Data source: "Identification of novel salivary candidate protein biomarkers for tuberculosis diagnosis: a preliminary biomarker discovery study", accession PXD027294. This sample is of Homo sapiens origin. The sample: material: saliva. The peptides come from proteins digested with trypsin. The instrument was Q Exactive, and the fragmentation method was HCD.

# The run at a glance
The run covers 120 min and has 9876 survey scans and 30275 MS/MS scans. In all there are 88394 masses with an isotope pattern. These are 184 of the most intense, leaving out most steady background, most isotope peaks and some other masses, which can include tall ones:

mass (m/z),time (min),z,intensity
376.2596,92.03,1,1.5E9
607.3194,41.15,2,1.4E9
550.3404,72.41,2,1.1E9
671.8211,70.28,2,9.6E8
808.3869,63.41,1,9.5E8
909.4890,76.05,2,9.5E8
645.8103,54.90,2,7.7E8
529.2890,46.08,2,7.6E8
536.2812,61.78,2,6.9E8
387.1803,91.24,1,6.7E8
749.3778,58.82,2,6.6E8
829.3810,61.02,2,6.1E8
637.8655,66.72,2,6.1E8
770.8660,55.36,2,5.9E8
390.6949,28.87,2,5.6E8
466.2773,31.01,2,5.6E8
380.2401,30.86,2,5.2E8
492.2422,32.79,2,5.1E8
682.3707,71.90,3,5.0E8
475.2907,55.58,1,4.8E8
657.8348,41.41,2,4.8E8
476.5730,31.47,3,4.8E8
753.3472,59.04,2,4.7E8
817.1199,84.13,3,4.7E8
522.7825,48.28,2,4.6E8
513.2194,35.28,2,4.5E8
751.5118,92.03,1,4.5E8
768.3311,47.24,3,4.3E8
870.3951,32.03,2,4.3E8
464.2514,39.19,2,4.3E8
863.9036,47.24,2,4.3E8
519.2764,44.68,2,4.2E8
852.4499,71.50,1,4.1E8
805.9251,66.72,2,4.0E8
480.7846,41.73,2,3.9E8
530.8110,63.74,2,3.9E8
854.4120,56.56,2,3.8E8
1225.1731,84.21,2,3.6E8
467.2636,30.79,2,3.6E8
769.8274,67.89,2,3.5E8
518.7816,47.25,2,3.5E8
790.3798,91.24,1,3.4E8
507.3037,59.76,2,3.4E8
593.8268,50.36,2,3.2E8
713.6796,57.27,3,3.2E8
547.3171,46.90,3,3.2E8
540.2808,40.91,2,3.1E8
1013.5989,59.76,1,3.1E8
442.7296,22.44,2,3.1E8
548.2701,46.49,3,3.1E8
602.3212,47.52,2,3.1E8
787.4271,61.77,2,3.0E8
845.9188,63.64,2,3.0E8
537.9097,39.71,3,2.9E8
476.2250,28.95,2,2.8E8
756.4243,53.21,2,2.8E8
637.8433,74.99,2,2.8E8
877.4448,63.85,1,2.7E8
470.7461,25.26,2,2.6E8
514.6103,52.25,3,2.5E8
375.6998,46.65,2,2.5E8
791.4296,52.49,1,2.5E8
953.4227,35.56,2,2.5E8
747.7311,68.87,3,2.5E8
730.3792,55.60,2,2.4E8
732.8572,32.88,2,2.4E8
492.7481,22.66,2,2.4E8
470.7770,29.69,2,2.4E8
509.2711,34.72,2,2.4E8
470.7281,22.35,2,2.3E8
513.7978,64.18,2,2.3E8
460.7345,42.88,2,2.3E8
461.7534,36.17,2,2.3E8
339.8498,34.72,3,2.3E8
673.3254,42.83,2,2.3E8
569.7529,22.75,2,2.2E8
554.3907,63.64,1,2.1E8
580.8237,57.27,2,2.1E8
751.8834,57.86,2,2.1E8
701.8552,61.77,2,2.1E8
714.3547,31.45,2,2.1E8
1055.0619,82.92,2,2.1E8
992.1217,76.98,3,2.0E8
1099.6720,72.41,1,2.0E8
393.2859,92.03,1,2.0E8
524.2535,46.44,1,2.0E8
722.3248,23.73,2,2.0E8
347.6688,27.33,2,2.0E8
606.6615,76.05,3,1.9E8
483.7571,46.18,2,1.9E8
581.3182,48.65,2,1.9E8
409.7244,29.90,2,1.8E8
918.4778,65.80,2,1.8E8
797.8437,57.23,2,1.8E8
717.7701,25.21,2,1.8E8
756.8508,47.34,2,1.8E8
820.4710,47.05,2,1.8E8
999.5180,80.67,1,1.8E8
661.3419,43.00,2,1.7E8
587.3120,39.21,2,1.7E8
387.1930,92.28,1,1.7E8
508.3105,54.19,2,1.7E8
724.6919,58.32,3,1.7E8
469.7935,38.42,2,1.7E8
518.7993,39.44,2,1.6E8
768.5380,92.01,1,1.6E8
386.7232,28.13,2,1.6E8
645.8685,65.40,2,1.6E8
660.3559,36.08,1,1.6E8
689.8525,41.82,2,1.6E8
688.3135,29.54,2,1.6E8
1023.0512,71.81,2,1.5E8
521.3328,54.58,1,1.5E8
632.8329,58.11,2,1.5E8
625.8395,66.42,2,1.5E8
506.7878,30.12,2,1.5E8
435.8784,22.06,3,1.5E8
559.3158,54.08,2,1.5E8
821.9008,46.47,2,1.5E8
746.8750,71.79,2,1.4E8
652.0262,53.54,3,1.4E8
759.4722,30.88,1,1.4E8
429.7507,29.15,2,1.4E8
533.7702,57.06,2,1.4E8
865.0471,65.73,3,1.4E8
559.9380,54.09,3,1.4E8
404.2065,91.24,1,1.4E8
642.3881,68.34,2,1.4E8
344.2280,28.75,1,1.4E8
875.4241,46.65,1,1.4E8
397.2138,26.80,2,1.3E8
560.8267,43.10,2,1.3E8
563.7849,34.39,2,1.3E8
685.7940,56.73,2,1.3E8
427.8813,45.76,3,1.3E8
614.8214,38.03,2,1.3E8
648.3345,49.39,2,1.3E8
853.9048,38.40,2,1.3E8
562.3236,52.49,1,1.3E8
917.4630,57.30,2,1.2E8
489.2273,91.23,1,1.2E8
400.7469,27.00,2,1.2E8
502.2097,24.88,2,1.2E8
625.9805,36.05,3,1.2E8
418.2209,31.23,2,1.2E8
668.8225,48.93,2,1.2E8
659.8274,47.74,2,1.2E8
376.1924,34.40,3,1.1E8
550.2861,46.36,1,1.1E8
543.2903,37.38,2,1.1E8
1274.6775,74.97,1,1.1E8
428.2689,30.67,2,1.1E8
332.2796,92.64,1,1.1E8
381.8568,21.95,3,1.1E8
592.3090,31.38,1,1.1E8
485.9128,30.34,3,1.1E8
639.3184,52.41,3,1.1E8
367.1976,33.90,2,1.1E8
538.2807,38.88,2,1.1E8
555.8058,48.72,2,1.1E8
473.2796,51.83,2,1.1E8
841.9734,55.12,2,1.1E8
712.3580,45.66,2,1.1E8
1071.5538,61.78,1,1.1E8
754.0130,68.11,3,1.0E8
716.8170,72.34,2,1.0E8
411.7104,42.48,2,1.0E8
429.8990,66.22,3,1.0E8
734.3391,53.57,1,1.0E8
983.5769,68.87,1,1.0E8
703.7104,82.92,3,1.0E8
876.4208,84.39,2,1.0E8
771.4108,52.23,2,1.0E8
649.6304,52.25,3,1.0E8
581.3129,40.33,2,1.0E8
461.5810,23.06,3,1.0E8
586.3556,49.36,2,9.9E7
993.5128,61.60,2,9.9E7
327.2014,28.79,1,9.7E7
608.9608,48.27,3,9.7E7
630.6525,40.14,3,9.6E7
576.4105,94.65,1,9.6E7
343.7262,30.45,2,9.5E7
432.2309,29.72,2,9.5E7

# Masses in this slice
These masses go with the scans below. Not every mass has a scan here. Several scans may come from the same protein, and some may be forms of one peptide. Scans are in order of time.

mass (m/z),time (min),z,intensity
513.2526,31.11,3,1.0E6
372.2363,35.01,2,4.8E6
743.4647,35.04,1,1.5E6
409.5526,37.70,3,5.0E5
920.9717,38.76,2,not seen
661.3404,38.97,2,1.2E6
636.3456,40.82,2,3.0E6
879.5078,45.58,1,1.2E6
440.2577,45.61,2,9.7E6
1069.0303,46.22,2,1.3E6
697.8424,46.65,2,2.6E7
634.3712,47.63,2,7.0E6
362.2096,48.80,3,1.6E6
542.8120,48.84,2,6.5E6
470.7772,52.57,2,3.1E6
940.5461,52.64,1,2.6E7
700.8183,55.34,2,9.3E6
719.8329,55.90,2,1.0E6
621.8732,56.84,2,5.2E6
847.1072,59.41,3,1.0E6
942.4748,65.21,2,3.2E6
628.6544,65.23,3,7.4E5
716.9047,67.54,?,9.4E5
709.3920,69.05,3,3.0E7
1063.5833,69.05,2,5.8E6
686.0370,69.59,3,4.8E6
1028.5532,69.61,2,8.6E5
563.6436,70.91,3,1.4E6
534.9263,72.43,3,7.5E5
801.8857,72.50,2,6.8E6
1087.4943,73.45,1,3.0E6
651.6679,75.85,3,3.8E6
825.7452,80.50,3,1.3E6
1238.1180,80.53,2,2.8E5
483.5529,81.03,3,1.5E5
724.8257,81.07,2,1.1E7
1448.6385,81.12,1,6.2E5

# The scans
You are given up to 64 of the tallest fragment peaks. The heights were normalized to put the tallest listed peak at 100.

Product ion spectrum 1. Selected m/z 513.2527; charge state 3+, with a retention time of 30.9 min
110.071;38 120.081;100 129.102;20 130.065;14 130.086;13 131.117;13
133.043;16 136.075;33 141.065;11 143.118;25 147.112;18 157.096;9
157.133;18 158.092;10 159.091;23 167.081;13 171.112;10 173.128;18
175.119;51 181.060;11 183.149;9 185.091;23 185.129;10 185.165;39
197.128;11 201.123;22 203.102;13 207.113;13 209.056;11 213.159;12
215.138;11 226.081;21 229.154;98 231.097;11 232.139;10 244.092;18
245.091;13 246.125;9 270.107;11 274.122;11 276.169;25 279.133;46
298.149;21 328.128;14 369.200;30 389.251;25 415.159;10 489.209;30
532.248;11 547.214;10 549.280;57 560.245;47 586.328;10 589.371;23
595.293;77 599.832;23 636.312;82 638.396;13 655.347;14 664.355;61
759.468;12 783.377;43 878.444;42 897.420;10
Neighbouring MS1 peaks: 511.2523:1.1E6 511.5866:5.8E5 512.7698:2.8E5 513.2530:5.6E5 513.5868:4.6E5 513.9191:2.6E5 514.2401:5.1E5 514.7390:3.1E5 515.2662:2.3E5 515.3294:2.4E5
First choice: LC[Carbamidomethyl]GTEVPSVPEHGR (strong)
From: Alpha-2-macroglobulin (A2M, P01023)
What each peak is: 595.293 = y5, 175.119 = y1, 878.444 = y8, 110.071 = immonium H, 369.200 = y3, 298.149 = y5^2, 133.043 = immonium C(cam), 274.122 = b2, 232.139 = y2, 158.092 = y1-17, 246.125 = a2

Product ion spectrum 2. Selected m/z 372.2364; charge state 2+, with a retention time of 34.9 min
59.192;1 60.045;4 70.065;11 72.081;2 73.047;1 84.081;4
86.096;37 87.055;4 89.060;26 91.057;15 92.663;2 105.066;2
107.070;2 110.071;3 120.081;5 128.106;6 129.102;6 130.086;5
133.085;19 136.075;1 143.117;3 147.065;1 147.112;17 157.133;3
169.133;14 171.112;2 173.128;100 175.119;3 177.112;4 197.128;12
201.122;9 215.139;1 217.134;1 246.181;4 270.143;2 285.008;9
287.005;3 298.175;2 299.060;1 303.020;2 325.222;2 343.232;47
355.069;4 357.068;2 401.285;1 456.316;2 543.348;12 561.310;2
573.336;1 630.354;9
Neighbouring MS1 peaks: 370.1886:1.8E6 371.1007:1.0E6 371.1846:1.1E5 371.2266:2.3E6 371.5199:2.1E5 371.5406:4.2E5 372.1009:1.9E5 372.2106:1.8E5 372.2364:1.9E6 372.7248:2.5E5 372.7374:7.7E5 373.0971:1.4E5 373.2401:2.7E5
First choice: SISIPVK (very strong)
From: Alpha-2-macroglobulin (A2M, P01023) (or a close relative)
What each peak is: 173.128 = a2, 343.232 = y3, 86.096 = immonium L/I, 147.112 = y1, 169.133 = int. PV-28, 197.128 = int. PV, 543.348 = y5, 70.065 = immonium P, 201.122 = b2, 129.102 = y1-18, 130.086 = y1-17, 246.181 = y2, 60.045 = a1, 84.081 = immonium K-17, 72.081 = immonium V, 298.175 = int. SIP, 456.316 = y4, 325.222 = y3-18, 270.143 = b3-18

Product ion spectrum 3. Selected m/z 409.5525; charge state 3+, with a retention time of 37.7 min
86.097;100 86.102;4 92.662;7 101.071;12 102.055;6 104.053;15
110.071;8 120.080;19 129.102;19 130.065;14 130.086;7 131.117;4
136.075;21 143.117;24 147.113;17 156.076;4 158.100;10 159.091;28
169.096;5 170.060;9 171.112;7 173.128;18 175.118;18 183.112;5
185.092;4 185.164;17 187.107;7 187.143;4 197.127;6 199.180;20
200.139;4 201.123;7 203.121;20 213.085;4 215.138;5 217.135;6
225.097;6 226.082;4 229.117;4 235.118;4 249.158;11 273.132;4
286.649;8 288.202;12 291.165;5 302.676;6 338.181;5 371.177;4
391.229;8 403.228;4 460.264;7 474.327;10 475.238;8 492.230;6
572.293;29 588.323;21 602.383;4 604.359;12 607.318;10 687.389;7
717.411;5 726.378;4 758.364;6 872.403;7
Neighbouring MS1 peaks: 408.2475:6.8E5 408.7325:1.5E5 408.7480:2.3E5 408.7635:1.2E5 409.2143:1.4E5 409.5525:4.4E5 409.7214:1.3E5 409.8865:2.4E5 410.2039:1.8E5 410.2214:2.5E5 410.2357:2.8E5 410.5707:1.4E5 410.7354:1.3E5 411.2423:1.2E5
First choice: LIQNWPHYR (very strong)
From: Peptidoglycan recognition protein 1 (PGLYRP1, O75594)
What each peak is: 86.097 = immonium L/I, 572.293 = y4, 159.091 = immonium W, 136.075 = immonium Y, 199.180 = a2, 175.118 = y1, 101.071 = immonium Q, 475.238 = y3, 286.649 = y4^2, 110.071 = immonium H, 872.403 = y6, 758.364 = y5, 492.230 = y7-17^2, 338.181 = y2, 371.177 = y5-17^2

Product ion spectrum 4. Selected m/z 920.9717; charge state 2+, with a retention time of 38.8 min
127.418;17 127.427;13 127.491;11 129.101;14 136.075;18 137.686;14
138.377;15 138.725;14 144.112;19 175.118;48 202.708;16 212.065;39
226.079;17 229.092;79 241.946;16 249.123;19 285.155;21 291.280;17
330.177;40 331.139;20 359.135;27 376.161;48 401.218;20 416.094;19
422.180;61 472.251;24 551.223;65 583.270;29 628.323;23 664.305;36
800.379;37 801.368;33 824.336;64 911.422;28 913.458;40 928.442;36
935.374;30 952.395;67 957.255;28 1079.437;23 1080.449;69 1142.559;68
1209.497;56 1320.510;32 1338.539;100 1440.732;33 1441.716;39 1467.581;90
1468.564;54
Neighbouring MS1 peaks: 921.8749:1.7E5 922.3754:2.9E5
First choice: TGK[Carbamyl]AAQVTIQSSGTFSSK (weak)
From: Alpha-2-macroglobulin (A2M, P01023), if the peptide is right
What each peak is: 1142.559 = y11, 330.177 = b3, 800.379 = y8, 928.442 = y9, 1440.732 = y14, 472.251 = b5, 628.323 = b13-17^2, 401.218 = b4, 129.101 = y1-18

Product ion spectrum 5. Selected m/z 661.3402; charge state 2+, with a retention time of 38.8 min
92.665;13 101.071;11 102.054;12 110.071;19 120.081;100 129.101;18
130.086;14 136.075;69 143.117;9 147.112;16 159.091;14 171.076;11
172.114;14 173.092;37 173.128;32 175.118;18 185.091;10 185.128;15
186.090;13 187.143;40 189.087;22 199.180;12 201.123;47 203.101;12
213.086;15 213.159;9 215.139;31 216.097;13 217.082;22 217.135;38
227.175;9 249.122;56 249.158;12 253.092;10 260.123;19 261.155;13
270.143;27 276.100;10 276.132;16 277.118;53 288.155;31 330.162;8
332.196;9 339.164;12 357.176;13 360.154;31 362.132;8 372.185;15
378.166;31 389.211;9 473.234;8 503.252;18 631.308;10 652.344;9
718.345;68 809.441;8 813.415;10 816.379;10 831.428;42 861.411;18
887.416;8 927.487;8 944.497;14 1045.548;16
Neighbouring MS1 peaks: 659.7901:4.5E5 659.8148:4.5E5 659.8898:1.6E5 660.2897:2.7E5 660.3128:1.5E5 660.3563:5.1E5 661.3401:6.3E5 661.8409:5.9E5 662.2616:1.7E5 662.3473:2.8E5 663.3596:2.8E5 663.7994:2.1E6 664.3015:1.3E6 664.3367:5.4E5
First choice: FETLLSQNQGGK (very strong)
From: Glutathione S-transferase P (GSTP1, P09211)
What each peak is: 120.081 = immonium F, 718.345 = y7, 249.122 = a2, 277.118 = b2, 831.428 = y8, 360.154 = b3-18, 378.166 = b3, 503.252 = y5, 129.101 = y1-18, 1045.548 = y10, 147.112 = y1, 372.185 = y4-17, 130.086 = y1-17, 261.155 = y3, 102.054 = immonium E, 101.071 = immonium Q, 813.415 = y8-18, 631.308 = y6, 652.344 = parent-18^2, 389.211 = y4, 927.487 = y9-17, 473.234 = b4-18

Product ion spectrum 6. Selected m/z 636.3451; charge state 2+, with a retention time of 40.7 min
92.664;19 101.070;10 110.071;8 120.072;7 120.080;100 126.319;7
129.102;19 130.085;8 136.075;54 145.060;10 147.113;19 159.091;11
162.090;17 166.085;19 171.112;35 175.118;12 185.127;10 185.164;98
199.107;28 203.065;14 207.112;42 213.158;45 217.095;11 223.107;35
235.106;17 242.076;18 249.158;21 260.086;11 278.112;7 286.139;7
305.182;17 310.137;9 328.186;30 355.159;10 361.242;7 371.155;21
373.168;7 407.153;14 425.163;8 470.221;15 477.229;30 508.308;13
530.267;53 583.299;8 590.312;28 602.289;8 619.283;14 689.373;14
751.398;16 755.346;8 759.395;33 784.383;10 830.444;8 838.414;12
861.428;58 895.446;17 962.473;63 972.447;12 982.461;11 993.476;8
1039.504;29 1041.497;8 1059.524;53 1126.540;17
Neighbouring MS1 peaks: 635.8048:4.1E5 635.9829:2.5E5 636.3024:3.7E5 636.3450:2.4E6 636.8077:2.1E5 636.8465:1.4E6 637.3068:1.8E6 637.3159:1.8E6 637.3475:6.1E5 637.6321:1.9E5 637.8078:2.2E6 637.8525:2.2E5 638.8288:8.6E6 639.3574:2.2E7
First choice: VLPTGDVIGDSAK (very strong)
From: Alpha-2-macroglobulin (A2M, P01023)
What each peak is: 185.164 = a2, 962.473 = y10, 861.428 = y9, 1059.524 = y11, 530.267 = y11^2, 213.158 = b2, 328.186 = int. DVI, 477.229 = y5, 590.312 = y6, 371.155 = int. PTGD, 129.102 = y1-18, 147.113 = y1, 242.076 = int. GDS-18, 305.182 = y3, 470.221 = int. PTGDV, 689.373 = y7, 260.086 = int. GDS, 583.299 = b6, 130.085 = y1-17, 286.139 = int. IGD, 373.168 = int. TGDV

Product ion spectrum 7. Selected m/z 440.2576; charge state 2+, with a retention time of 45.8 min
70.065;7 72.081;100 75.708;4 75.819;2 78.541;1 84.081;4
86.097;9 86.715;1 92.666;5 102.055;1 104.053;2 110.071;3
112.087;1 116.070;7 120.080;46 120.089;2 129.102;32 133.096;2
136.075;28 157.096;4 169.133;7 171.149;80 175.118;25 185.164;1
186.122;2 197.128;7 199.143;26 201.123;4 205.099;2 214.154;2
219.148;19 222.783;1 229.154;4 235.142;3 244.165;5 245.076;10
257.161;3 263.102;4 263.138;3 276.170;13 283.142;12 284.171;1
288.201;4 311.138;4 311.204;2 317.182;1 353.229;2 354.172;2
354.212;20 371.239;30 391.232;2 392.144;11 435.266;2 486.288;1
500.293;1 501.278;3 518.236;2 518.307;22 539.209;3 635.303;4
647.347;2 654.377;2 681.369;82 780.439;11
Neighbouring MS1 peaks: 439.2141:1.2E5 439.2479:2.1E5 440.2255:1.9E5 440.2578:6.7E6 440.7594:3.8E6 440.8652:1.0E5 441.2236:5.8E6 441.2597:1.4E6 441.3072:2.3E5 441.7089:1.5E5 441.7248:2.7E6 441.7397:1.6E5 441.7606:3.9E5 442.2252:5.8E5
First choice: VVYFPVR (very strong)
From: Glutathione S-transferase P (GSTP1, P09211)
What each peak is: 72.081 = immonium V, 681.369 = y5, 171.149 = a2, 120.080 = immonium F, 371.239 = y3, 136.075 = immonium Y, 199.143 = b2, 175.118 = y1, 518.307 = y4, 354.212 = y3-17, 283.142 = int. YF-28, 780.439 = y6, 70.065 = immonium P, 169.133 = int. PV-28, 197.128 = int. PV, 311.138 = int. YF, 501.278 = y4-17, 263.138 = int. VY, 257.161 = y2-17, 235.142 = int. VY-28, 353.229 = y3-18, 112.087 = immonium R-17, 500.293 = y4-18

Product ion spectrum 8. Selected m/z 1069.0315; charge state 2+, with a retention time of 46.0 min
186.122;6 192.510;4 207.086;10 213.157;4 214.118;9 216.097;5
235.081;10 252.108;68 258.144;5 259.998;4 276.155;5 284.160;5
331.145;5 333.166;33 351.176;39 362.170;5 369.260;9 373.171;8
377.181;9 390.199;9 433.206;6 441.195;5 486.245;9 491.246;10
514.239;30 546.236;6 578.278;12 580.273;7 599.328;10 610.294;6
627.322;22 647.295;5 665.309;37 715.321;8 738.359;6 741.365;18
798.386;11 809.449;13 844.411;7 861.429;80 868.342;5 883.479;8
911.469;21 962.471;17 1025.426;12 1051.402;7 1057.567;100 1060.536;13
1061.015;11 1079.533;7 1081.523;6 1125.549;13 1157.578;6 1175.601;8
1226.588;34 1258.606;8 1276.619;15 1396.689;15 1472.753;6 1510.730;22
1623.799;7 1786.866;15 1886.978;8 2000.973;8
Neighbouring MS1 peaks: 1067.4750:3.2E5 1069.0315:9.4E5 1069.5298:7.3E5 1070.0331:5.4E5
First choice: HNVYINGITYTPVSSTNEK (very strong)
From: Alpha-2-macroglobulin (A2M, P01023)
What each peak is: 861.429 = y8, 252.108 = b2, 351.176 = b3, 665.309 = y6, 1226.588 = y11, 333.166 = b3-18, 514.239 = b4, 627.322 = b5, 1510.730 = y14, 911.469 = b8, 741.365 = b6, 962.471 = y9, 1276.619 = b11, 1396.689 = y13, 1786.866 = y16, 1125.549 = y10, 578.278 = y5, 798.386 = b7, 599.328 = a5, 235.081 = b2-17, 491.246 = y4, 486.245 = a4, 377.181 = int. NVY, 214.118 = int. NV, 390.199 = y3, 373.171 = y3-17, 883.479 = a8, 1258.606 = b11-18, 1623.799 = y15, 844.411 = y8-17, 1472.753 = b13, 186.122 = int. NV-28, 610.294 = b5-17, 1157.578 = b10-18, 284.160 = int. PVS, 647.295 = y6-18, 362.170 = int. YTP, 276.155 = y2, 216.097 = int. TN, 258.144 = y2-18

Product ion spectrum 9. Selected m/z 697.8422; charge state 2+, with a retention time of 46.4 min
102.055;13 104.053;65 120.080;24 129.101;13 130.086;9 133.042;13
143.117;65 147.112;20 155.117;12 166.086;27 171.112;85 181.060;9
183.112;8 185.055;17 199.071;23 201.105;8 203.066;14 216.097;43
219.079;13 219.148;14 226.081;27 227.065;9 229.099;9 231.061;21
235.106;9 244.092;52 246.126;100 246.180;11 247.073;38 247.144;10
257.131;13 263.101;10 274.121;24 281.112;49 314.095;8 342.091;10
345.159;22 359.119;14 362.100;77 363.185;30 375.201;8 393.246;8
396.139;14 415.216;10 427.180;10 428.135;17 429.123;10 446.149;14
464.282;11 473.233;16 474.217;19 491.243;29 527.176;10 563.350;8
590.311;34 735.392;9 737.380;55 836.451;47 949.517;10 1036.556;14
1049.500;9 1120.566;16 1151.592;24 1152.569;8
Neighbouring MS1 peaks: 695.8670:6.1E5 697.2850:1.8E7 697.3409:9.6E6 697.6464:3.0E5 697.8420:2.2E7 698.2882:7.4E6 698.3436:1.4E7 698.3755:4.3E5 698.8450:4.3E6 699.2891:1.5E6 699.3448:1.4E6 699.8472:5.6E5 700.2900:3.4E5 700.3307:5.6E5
First choice: NEDSLVFVQTDK (very strong)
From: Alpha-2-macroglobulin (A2M, P01023)
What each peak is: 737.380 = y6, 244.092 = b2, 836.451 = y7, 216.097 = a2, 590.311 = y5, 363.185 = y3, 491.243 = y4, 226.081 = b2-18, 120.080 = immonium F, 1151.592 = y10, 147.112 = y1, 474.217 = y4-17, 428.135 = b4-18, 473.233 = y4-18, 359.119 = b3, 446.149 = b4, 1036.556 = y9, 102.055 = immonium E, 129.101 = y1-18, 415.216 = int. DSLV, 429.123 = b4-17, 342.091 = b3-17, 227.065 = b2-17, 130.086 = y1-17, 375.201 = int. FVQ

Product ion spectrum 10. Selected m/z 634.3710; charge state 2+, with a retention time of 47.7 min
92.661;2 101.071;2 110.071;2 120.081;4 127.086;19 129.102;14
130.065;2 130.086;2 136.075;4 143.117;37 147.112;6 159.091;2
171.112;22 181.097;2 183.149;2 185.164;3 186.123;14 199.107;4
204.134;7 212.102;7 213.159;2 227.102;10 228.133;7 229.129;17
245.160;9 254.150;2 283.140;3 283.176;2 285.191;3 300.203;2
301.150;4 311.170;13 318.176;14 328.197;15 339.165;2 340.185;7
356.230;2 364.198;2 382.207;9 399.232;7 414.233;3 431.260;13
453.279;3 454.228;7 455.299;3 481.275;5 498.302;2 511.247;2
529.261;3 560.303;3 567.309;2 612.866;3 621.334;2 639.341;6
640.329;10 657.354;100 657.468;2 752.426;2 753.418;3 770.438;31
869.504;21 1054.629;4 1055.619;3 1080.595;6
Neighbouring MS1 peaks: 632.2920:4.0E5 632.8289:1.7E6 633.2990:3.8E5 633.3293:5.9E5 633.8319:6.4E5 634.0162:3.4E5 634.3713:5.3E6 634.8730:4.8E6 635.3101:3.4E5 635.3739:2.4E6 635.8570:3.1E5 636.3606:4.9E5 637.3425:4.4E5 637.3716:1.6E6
First choice: AVGK[Carbamyl]VIPELNGK (strong)
From: Glyceraldehyde-3-phosphate dehydrogenase (GAPDH, P04406)
What each peak is: 657.354 = y6, 143.117 = a2, 770.438 = y7, 171.112 = b2, 869.504 = y8, 229.129 = int. GK[Carbamyl], 328.197 = int. VGK[Carbamyl], 129.102 = y1-18, 186.123 = y2-18, 318.176 = y3, 431.260 = y4, 640.329 = y6-17, 227.102 = int. PE, 382.207 = b4-17, 340.185 = int. IPE, 204.134 = y2, 454.228 = int. PELN, 228.133 = b3, 399.232 = b4, 1080.595 = y10-17, 147.112 = y1, 639.341 = y6-18, 481.275 = b5-17, 301.150 = y3-17, 199.107 = int. PE-28, 414.233 = y4-17, 560.303 = y5, 753.418 = y7-17, 185.164 = int. VI-28, 498.302 = b5, 213.159 = int. VI, 752.426 = y7-18, 511.247 = int. PELNG, 130.086 = y1-17

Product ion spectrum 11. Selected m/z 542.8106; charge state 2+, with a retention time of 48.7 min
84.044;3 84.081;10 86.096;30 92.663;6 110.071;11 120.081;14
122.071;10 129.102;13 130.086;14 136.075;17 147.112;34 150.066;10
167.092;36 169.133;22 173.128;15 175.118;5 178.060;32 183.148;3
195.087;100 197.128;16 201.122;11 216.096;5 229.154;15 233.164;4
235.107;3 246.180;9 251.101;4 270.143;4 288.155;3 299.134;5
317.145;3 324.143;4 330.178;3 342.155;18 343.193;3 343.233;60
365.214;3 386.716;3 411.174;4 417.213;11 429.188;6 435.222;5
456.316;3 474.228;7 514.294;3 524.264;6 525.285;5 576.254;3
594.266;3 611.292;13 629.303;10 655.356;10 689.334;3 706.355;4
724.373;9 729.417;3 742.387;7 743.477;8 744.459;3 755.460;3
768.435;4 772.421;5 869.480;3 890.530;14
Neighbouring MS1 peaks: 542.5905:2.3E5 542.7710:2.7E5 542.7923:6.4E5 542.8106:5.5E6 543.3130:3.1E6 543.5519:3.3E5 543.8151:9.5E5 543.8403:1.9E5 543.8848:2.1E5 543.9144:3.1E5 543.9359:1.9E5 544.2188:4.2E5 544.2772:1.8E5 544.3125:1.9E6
Relative to scan 2, the neutral mass is about 341.15 Da heavier. The peaks in common include scan 2's y1, y2, y3 and y4.
First choice: GHFSISIPVK (very strong)
From: Alpha-2-macroglobulin (A2M, P01023)
What each peak is: 195.087 = b2, 343.233 = y3, 167.092 = a2, 147.112 = y1, 86.096 = immonium L/I, 169.133 = int. PV-28, 342.155 = b3, 197.128 = int. PV, 229.154 = y2-17, 173.128 = int. SI-28, 890.530 = y8, 130.086 = y1-17, 120.081 = immonium F, 129.102 = y1-18, 611.292 = b6-18, 110.071 = immonium H, 201.122 = int. SI, 629.303 = b6, 84.081 = immonium K-17, 724.373 = b7-18, 246.180 = y2, 742.387 = b7, 524.264 = b5-18, 429.188 = b4, 435.222 = int. FSIS, 411.174 = b4-18, 324.143 = b3-18, 270.143 = int. SIS-18, 288.155 = int. SIS, 456.316 = y4, 235.107 = int. FS, 514.294 = y9^2

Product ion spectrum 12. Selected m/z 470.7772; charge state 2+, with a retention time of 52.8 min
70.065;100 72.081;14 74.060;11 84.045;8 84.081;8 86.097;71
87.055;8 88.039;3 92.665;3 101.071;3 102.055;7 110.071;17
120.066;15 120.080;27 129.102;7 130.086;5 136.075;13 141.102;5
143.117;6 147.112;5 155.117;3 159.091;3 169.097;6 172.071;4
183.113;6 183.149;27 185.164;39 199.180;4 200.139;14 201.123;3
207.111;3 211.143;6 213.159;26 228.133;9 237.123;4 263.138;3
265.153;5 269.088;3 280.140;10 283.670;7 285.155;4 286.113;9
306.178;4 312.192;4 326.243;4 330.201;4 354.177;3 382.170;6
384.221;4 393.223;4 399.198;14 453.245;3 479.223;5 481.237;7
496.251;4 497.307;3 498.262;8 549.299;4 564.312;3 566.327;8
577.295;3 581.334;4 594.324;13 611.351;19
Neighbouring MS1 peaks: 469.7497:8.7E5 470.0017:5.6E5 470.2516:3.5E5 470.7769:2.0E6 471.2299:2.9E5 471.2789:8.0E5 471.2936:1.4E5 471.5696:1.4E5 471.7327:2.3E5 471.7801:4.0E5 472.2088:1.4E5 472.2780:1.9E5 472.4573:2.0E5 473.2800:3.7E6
First choice: LVINGNPIT (strong)
From: Glyceraldehyde-3-phosphate dehydrogenase (GAPDH, P04406)
What each peak is: 70.065 = immonium P, 86.097 = immonium L/I, 185.164 = a2, 183.149 = int. PI-28, 213.159 = b2, 611.351 = b6, 120.066 = y1, 72.081 = immonium V, 399.198 = int. INGN, 200.139 = int. IN-28, 594.324 = b6-17, 74.060 = immonium T, 286.113 = int. NGN, 228.133 = int. IN, 87.055 = immonium N, 102.055 = y1-18, 211.143 = int. PI, 384.221 = int. VING, 312.192 = y3-18, 330.201 = y3, 326.243 = b3, 285.155 = int. ING, 172.071 = int. NG, 497.307 = b5

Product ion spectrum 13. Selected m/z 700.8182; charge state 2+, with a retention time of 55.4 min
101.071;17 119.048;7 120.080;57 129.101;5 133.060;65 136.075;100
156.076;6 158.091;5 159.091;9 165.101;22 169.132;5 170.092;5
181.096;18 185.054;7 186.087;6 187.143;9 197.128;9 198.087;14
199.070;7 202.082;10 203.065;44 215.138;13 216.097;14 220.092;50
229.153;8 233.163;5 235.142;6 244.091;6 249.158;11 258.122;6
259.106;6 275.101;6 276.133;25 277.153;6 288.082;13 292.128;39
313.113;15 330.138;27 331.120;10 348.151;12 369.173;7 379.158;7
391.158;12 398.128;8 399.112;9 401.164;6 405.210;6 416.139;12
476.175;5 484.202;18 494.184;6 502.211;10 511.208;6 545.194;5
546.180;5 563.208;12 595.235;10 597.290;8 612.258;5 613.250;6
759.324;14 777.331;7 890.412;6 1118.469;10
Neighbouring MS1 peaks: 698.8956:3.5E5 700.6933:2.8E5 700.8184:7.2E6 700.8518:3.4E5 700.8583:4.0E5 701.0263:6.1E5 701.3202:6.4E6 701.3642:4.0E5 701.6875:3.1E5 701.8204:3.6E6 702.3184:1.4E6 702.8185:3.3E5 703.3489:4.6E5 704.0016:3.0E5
First choice: FQDGDLTLYQSN (very strong)
From: Glutathione S-transferase P (GSTP1, P09211)
What each peak is: 136.075 = immonium Y, 133.060 = y1, 120.080 = immonium F, 220.092 = y2, 203.065 = y2-17, 292.128 = int. YQ, 330.138 = y3-18, 276.133 = b2, 101.071 = immonium Q, 759.324 = b7-18, 216.097 = int. QS, 198.087 = int. QS-18, 288.082 = int. DGD, 215.138 = int. LT, 563.208 = b5, 391.158 = b3, 416.139 = int. QDGD, 348.151 = y3, 249.158 = int. LY-28, 331.120 = y3-17, 202.082 = y2-18, 197.128 = int. LT-18, 187.143 = int. LT-28, 777.331 = b7, 379.158 = int. YQS, 259.106 = b2-17, 494.184 = y4-17, 401.164 = int. DGDL, 244.091 = int. QD, 890.412 = b8, 258.122 = b2-18, 277.153 = int. LY, 511.208 = y4, 405.210 = int. LYQ, 545.194 = b5-18, 546.180 = b5-17

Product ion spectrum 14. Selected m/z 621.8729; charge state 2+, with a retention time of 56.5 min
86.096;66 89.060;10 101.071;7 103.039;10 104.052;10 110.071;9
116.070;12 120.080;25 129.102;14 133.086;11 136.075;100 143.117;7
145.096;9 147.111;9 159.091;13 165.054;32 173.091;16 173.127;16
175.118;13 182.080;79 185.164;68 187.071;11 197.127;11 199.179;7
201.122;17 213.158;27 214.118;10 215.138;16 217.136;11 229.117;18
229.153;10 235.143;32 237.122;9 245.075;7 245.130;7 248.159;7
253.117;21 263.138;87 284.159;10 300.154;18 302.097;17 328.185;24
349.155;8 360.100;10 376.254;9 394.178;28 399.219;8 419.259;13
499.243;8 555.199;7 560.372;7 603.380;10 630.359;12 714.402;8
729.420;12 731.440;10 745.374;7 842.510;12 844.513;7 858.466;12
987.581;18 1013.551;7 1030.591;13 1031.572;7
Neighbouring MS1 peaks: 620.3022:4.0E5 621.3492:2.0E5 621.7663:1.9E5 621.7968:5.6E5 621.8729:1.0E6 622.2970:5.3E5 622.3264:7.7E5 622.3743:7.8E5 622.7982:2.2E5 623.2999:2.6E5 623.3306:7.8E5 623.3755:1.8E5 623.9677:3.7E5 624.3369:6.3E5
First choice: DVNVAIAAIKTK (strong)
From: Tubulin alpha-8 chain (TUBA8, Q9NY65)
What each peak is: 86.096 = immonium L/I, 129.102 = y1-18, 376.254 = y3, 147.111 = y1, 499.243 = b5, 560.372 = y5, 248.159 = y2

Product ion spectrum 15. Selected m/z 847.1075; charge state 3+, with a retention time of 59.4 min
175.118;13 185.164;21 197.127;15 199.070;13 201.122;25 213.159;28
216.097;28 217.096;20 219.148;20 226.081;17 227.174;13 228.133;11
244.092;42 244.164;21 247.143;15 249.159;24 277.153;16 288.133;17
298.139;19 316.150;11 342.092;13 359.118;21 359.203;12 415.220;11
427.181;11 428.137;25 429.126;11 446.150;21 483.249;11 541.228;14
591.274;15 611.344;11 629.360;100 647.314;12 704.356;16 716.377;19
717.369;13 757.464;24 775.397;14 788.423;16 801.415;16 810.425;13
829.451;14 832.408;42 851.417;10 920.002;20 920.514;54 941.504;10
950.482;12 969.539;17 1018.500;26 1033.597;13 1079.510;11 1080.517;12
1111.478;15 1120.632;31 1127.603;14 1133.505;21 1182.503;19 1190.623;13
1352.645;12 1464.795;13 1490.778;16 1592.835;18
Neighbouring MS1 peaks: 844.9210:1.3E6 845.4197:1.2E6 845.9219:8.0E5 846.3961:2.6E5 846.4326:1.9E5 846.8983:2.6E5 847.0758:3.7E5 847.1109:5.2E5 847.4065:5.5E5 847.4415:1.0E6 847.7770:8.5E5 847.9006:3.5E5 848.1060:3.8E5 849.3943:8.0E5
First choice: no reliable match

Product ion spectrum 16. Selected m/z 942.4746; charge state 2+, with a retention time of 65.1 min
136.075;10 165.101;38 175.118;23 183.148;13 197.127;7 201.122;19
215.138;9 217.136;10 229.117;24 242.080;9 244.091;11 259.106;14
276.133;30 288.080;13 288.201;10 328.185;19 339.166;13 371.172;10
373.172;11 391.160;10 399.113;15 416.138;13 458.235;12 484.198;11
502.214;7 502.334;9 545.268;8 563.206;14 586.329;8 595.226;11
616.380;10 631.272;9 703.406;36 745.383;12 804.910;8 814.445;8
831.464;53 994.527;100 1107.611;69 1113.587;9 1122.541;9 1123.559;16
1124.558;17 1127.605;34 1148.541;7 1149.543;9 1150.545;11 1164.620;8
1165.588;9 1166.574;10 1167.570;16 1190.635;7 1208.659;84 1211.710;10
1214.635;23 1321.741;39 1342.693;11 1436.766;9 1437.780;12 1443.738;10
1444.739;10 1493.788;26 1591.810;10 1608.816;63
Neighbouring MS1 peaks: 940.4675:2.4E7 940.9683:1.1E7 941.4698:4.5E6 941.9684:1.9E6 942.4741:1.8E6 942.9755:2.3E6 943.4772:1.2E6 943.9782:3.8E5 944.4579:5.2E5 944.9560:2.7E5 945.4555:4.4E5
Compared with scan 13, this peptide measures about 483.31 Da heavier. Recurring here: scan 13's b2, b3 and b5. Moved by the same mass: scan 13's y1 to 616.380 (y5 here), y2 to 703.406 (y6 here), y3 to 831.464 (y7 here), y4 to 994.527 (y8 here).
First choice: FQDGDLTLYQSNTILR (very strong)
From: Glutathione S-transferase P (GSTP1, P09211)
What each peak is: 994.527 = y8, 1208.659 = y10, 1107.611 = y9, 1608.816 = y14, 831.464 = y7, 1321.741 = y11, 703.406 = y6, 276.133 = b2, 1493.788 = y13, 229.117 = int. DL, 175.118 = y1, 201.122 = int. DL-28, 563.206 = b5, 259.106 = b2-17, 288.080 = int. DGD, 416.138 = int. QDGD, 1437.780 = y12 isotope, 244.091 = int. QD, 391.160 = b3, 288.201 = y2, 136.075 = immonium Y, 616.380 = y5, 1436.766 = y12, 215.138 = int. LT, 502.334 = y4, 804.910 = y14^2, 814.445 = y7-17, 197.127 = int. LT-18

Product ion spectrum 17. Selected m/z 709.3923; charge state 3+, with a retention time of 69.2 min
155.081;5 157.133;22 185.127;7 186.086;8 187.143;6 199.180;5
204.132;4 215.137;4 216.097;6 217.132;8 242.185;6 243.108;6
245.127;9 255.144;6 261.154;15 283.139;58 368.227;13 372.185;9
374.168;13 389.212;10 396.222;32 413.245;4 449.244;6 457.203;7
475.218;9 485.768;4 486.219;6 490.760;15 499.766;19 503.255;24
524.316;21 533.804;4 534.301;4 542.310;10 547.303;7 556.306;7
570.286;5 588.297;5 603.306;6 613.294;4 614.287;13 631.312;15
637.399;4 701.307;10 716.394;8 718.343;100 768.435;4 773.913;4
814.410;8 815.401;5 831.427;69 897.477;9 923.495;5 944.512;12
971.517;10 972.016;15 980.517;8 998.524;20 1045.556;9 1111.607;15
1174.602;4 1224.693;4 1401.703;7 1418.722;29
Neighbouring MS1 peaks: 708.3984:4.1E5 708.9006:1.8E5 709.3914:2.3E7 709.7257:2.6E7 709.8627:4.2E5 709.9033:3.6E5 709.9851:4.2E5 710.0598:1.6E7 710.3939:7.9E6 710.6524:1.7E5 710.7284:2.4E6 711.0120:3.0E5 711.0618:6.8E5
Against scan 5, this peptide measures about 804.49 Da heavier. The peaks in common include scan 5's y3, y4, y5, y6, y7, y8 and y10.
First choice: ALPGQLKPFETLLSQNQGGK (very strong)
From: Glutathione S-transferase P (GSTP1, P09211)
What each peak is: 718.343 = y7, 831.427 = y8, 283.139 = int. PGQ, 396.222 = int. LPGQ, 1418.722 = y13, 503.255 = y5, 157.133 = a2, 524.316 = int. PGQLK, 261.154 = y3, 631.312 = y6, 972.016 = y18^2 isotope, 614.287 = y6-17, 374.168 = int. PFE, 944.512 = y9, 971.517 = y18^2, 389.212 = y4, 1045.556 = y10, 245.127 = int. PF, 475.218 = int. PFET, 372.185 = y4-17, 217.132 = int. PF-28, 186.086 = int. GQ, 185.127 = b2, 1401.703 = y13-17, 187.143 = int. TL-28, 243.108 = int. QN, 449.244 = b5-18, 242.185 = int. LK, 216.097 = int. SQ, 588.297 = int. PFETL, 155.081 = int. PG, 204.132 = y2, 773.913 = y14^2, 1174.602 = y11, 215.137 = int. TL

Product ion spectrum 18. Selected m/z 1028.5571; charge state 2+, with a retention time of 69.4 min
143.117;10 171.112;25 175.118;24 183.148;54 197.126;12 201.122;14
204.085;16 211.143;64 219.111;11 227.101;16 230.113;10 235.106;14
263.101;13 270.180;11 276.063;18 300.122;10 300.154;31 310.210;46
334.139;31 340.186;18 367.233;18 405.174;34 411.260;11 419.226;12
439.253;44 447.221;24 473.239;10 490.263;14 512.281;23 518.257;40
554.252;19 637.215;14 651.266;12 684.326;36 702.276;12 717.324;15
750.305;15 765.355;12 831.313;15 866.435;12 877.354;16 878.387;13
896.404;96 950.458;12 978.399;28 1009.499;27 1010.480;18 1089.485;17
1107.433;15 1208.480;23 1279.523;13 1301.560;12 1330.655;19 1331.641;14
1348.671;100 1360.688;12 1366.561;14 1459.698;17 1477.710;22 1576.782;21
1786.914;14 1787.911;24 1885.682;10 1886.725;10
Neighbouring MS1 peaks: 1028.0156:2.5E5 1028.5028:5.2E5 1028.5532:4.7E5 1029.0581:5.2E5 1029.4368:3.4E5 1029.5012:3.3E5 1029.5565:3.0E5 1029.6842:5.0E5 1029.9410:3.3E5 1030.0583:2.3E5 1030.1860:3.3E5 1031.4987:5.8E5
First choice: GIVPIVEPEILPDGDHDLK (strong)
From: Fructose-bisphosphate aldolase A (ALDOA, P04075) (or a close relative)
What each peak is: 1348.671 = y12, 896.404 = y8, 310.210 = int. IVP, 439.253 = int. PIVE, 684.326 = y6, 1009.499 = y9, 171.112 = b2, 1787.911 = y16 isotope, 512.281 = y4, 1477.710 = y13, 1576.782 = y14, 1330.655 = y12-18, 340.186 = int. PEI, 367.233 = b4, 1459.698 = y13-18, 637.215 = int. PDGDHD, 1786.914 = y16, 1331.641 = y12-17, 878.387 = y8-18, 270.180 = b3, 143.117 = a2

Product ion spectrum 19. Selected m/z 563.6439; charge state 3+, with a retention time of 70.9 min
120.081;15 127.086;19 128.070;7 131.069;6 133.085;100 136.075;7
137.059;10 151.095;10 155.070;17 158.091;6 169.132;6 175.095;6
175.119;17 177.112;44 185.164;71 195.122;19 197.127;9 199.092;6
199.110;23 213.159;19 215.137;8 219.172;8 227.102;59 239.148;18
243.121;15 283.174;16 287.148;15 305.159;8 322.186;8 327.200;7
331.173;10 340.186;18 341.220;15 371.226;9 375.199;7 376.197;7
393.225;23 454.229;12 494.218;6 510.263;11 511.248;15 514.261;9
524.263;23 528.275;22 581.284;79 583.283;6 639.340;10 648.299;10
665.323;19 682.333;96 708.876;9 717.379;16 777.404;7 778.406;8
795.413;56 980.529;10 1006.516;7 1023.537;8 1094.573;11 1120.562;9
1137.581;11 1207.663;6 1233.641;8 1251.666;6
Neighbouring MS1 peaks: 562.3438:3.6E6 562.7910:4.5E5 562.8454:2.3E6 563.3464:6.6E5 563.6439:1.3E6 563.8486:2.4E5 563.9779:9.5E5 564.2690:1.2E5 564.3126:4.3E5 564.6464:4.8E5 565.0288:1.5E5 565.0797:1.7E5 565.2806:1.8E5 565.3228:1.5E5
First choice: VIPELNGK[Carbamyl]LTGMAFR (moderate); else [Carbamyl]-VIPELNGKLTGMAFR (very weak)
Too few site-determining ions to place the modification firmly.
From: Glyceraldehyde-3-phosphate dehydrogenase (GAPDH, P04406)
What each peak is for the first candidate: 682.333 = y6, 581.284 = y5, 185.164 = a2, 227.102 = int. PE, 795.413 = y7, 393.225 = y3, 524.263 = y4, 213.159 = b2, 340.186 = int. IPE, 175.119 = y1, 120.081 = immonium F, 511.248 = int. PELNG, 454.229 = int. PELN, 1137.581 = y10, 1120.562 = y10-17, 197.127 = int. LT-18, 1233.641 = y11-17, 305.159 = y2-17, 322.186 = y2, 1023.537 = y9, 215.137 = int. LT, 777.404 = y7-18, 376.197 = y3-17, 1006.516 = y9-17, 158.091 = y1-17

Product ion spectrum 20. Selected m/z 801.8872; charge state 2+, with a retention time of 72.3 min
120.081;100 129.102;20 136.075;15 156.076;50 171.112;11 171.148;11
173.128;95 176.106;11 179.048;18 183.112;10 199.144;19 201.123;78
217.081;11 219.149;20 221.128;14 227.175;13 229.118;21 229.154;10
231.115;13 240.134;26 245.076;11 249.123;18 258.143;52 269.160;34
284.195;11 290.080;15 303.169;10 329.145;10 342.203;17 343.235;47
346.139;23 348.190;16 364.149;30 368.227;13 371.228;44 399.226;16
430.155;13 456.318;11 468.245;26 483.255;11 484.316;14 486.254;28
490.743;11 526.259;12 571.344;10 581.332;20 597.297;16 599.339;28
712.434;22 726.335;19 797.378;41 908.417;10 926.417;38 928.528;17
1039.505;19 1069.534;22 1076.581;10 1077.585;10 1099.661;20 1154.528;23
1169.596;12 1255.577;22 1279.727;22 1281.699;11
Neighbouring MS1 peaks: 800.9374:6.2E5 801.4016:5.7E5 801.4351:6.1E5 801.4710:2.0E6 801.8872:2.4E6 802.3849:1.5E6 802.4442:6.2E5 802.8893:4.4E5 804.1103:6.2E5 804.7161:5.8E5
First choice: SLFTDLEAENDVLH (very strong)
From: Alpha-2-macroglobulin (A2M, P01023)
What each peak is: 120.081 = immonium F, 173.128 = a2, 201.123 = b2, 156.076 = y1, 797.378 = y7, 926.417 = y8, 269.160 = y2, 364.149 = int. FTD, 1154.528 = y10, 346.139 = int. FTD-18, 1255.577 = y11, 229.118 = int. DL, 726.335 = y6, 1039.505 = y9, 249.123 = int. FT, 597.297 = y5, 348.190 = b3, 221.128 = int. FT-28, 368.227 = y3, 430.155 = int. AEND, 483.255 = y4, 217.081 = int. TD, 329.145 = int. NDV, 908.417 = y8-18, 183.112 = b2-18

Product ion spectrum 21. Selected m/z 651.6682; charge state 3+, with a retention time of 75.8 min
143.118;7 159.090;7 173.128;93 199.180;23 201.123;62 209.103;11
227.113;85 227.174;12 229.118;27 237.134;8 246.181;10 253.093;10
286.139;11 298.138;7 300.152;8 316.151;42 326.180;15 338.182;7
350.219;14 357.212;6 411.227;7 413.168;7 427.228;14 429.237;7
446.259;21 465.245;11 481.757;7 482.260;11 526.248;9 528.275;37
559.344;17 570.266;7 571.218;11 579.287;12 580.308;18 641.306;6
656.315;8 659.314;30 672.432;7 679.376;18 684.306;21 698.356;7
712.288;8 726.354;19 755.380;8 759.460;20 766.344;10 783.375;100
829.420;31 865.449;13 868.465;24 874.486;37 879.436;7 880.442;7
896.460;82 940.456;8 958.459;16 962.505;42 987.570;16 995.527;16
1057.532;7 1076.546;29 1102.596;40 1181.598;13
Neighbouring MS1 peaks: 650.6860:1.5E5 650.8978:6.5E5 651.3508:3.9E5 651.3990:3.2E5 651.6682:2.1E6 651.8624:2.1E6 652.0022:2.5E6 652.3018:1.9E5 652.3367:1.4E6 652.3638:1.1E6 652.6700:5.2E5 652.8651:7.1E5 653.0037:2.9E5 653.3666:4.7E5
First choice: VIHDNFGIVEGLMTTVHA (very strong)
From: Glyceraldehyde-3-phosphate dehydrogenase (GAPDH, P04406)
What each peak is: 783.375 = b7, 173.128 = int. TV-28, 227.113 = y2, 896.460 = b8, 201.123 = int. TV, 528.275 = y5, 829.420 = y8, 659.314 = y6, 229.118 = int. VE, 868.465 = a8, 726.354 = b6, 995.527 = b9, 958.459 = y9, 326.180 = y3, 350.219 = b3, 427.228 = y4, 1181.598 = b11, 579.287 = b5, 465.245 = b4, 209.103 = y2-18, 286.139 = int. VEG, 253.093 = int. HD, 766.344 = b7-17, 237.134 = int. VH, 940.456 = y9-18, 755.380 = a7, 300.152 = int. EGL, 1057.532 = y10, 880.442 = b8-17 isotope, 879.436 = b8-17, 698.356 = a6, 338.182 = int. TVH, 641.306 = y6-18

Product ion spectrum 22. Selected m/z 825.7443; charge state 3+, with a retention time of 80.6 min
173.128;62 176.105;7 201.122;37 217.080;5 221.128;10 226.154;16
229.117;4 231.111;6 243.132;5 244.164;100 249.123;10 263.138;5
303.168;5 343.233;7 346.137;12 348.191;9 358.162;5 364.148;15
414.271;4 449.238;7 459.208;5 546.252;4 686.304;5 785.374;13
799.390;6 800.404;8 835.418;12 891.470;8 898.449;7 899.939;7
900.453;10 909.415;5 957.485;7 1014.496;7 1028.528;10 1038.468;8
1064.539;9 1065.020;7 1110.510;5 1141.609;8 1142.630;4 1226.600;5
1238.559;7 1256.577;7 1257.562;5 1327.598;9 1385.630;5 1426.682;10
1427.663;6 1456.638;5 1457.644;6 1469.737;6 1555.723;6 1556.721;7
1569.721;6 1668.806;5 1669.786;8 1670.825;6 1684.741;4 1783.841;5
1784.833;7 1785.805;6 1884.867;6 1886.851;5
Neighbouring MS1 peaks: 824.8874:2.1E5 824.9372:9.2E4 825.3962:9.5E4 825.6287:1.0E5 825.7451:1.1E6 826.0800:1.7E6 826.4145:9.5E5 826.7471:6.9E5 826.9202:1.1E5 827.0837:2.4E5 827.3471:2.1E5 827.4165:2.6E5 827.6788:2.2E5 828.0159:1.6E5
Relative to scan 20, the neutral mass is about 872.45 Da heavier. The peaks in common include scan 20's b2 and b3. Moved by the same mass: scan 20's y1 to 1028.528 (y9 here), y2 to 1141.609 (y10 here), y5 to 1469.737 (y13 here).
First choice: SLFTDLEAENDVLHC[Carbamidomethyl]VAFAVPK (very strong)
From: Alpha-2-macroglobulin (A2M, P01023)
What each peak is: 244.164 = y2, 173.128 = a2, 201.122 = b2, 226.154 = y2-18, 364.148 = int. FTD, 835.418 = y15^2, 346.137 = int. FTD-18, 1028.528 = y9, 249.123 = int. FT, 221.128 = int. FT-28, 348.191 = b3, 891.470 = y8, 1141.609 = y10, 899.939 = y16^2, 449.238 = b4, 343.233 = y3, 231.111 = int. FT-18, 1469.737 = y13, 358.162 = int. DLE, 243.132 = int. LE, 459.208 = int. TDLE, 217.080 = int. TD, 414.271 = y4, 546.252 = b5-18, 229.117 = int. DL

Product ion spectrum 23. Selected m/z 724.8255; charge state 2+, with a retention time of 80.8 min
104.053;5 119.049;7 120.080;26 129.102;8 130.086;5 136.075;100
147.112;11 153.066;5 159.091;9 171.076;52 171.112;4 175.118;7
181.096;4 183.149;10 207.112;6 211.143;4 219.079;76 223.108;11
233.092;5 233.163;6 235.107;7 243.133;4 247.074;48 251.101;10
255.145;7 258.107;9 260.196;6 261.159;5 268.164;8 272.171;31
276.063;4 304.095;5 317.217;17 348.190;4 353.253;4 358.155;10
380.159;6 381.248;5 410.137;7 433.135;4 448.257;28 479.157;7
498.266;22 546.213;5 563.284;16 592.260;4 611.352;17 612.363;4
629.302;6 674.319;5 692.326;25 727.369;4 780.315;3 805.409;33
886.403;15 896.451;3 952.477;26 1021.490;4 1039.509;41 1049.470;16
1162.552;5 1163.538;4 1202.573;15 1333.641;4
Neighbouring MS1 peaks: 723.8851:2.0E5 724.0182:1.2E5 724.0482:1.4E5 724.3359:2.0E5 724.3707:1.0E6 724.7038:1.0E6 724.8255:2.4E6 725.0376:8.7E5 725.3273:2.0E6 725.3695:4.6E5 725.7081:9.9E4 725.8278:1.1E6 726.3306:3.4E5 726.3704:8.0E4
First choice: DMYSFLEDMGLK (very strong)
From: Alpha-2-macroglobulin (A2M, P01023)
What each peak is: 136.075 = immonium Y, 219.079 = a2, 247.074 = b2, 1039.509 = y9, 805.409 = y7, 448.257 = y4, 120.080 = immonium F, 952.477 = y8, 692.326 = y6, 317.217 = y3, 563.284 = y5, 1202.573 = y10, 223.108 = int. YS-28, 147.112 = y1, 251.101 = int. YS, 129.102 = y1-18, 479.157 = b4-18, 235.107 = int. SF, 410.137 = b3, 233.163 = int. FL-28, 207.112 = int. SF-28, 260.196 = y2, 130.086 = y1-17, 304.095 = int. DMG, 104.053 = immonium M, 233.092 = int. YS-18, 674.319 = y6-18, 261.159 = int. FL, 433.135 = int. EDMG, 348.190 = int. SFL, 243.133 = int. LE, 1021.490 = y9-18, 171.112 = int. GL
Looks chimeric with: SAGWNIPIGLLYC[Carbamidomethyl]DLPEPR (3+), giving 175.118 = y1, 272.171 = y2, 498.266 = y4, 611.352 = y5, 629.302 = b6, 886.403 = y7, 1049.470 = y8, 1162.552 = y9

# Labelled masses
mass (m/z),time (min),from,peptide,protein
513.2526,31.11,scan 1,LC[Carbamidomethyl]GTEVPSVPEHGR,A2M
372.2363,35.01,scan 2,SISIPVK,A2M (or a close relative)
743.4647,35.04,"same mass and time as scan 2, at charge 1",SISIPVK,A2M (or a close relative)
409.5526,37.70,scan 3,LIQNWPHYR,PGLYRP1
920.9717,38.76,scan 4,TGK[Carbamyl]AAQVTIQSSGTFSSK (only a guess),"A2M, if the peptide is right"
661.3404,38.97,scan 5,FETLLSQNQGGK,GSTP1
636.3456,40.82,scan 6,VLPTGDVIGDSAK,A2M
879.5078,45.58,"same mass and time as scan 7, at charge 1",VVYFPVR,GSTP1
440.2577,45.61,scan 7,VVYFPVR,GSTP1
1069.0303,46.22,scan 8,HNVYINGITYTPVSSTNEK,A2M
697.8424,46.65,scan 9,NEDSLVFVQTDK,A2M
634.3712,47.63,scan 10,AVGK[Carbamyl]VIPELNGK,GAPDH
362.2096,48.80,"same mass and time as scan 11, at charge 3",GHFSISIPVK,A2M
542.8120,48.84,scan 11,GHFSISIPVK,A2M
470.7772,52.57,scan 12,LVINGNPIT,GAPDH
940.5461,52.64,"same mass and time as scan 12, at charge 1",LVINGNPIT,GAPDH
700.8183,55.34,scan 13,FQDGDLTLYQSN,GSTP1
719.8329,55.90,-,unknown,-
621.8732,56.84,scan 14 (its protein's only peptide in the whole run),DVNVAIAAIKTK,TUBA8 (rests on one peptide)
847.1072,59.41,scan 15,unknown,-
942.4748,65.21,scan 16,FQDGDLTLYQSNTILR,GSTP1
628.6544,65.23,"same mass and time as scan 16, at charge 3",FQDGDLTLYQSNTILR,GSTP1
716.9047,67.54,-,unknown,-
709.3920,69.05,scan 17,ALPGQLKPFETLLSQNQGGK,GSTP1
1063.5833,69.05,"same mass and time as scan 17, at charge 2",ALPGQLKPFETLLSQNQGGK,GSTP1
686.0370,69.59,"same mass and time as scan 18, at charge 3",GIVPIVEPEILPDGDHDLK,ALDOA (or a close relative)
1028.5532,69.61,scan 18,GIVPIVEPEILPDGDHDLK,ALDOA (or a close relative)
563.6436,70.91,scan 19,VIPELNGK[Carbamyl]LTGMAFR (site uncertain),GAPDH
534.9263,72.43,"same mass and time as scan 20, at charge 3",SLFTDLEAENDVLH,A2M
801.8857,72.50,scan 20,SLFTDLEAENDVLH,A2M
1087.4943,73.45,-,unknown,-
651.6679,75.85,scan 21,VIHDNFGIVEGLMTTVHA,GAPDH
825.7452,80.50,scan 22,SLFTDLEAENDVLHC[Carbamidomethyl]VAFAVPK,A2M
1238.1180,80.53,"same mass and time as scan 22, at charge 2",SLFTDLEAENDVLHC[Carbamidomethyl]VAFAVPK,A2M
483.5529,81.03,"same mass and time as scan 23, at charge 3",DMYSFLEDMGLK,A2M
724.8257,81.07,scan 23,DMYSFLEDMGLK,A2M
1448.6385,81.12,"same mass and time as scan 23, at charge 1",DMYSFLEDMGLK,A2M

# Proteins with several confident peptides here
- Scans 1, 2, 6, 8, 9, 11, 20, 22 and 23: 9 peptides of Alpha-2-macroglobulin (A2M, P01023). These scans cover residues 72-93, 124-135, 522-531, 545-557, 646-676 and 882-895 of its 1474 residues. 1 of the peptides could also come from a close relative. Scan 4 may belong here too.
- Scans 5, 7, 13, 16 and 17: 5 peptides of Glutathione S-transferase P (GSTP1, P09211). These scans cover residues 6-12, 56-71 and 122-141 of its 210 residues.
- Scans 10, 12, 19 and 21: 4 peptides of Glyceraldehyde-3-phosphate dehydrogenase (GAPDH, P04406). These scans cover residues 67-75, 163-180 and 216-234 of its 335 residues.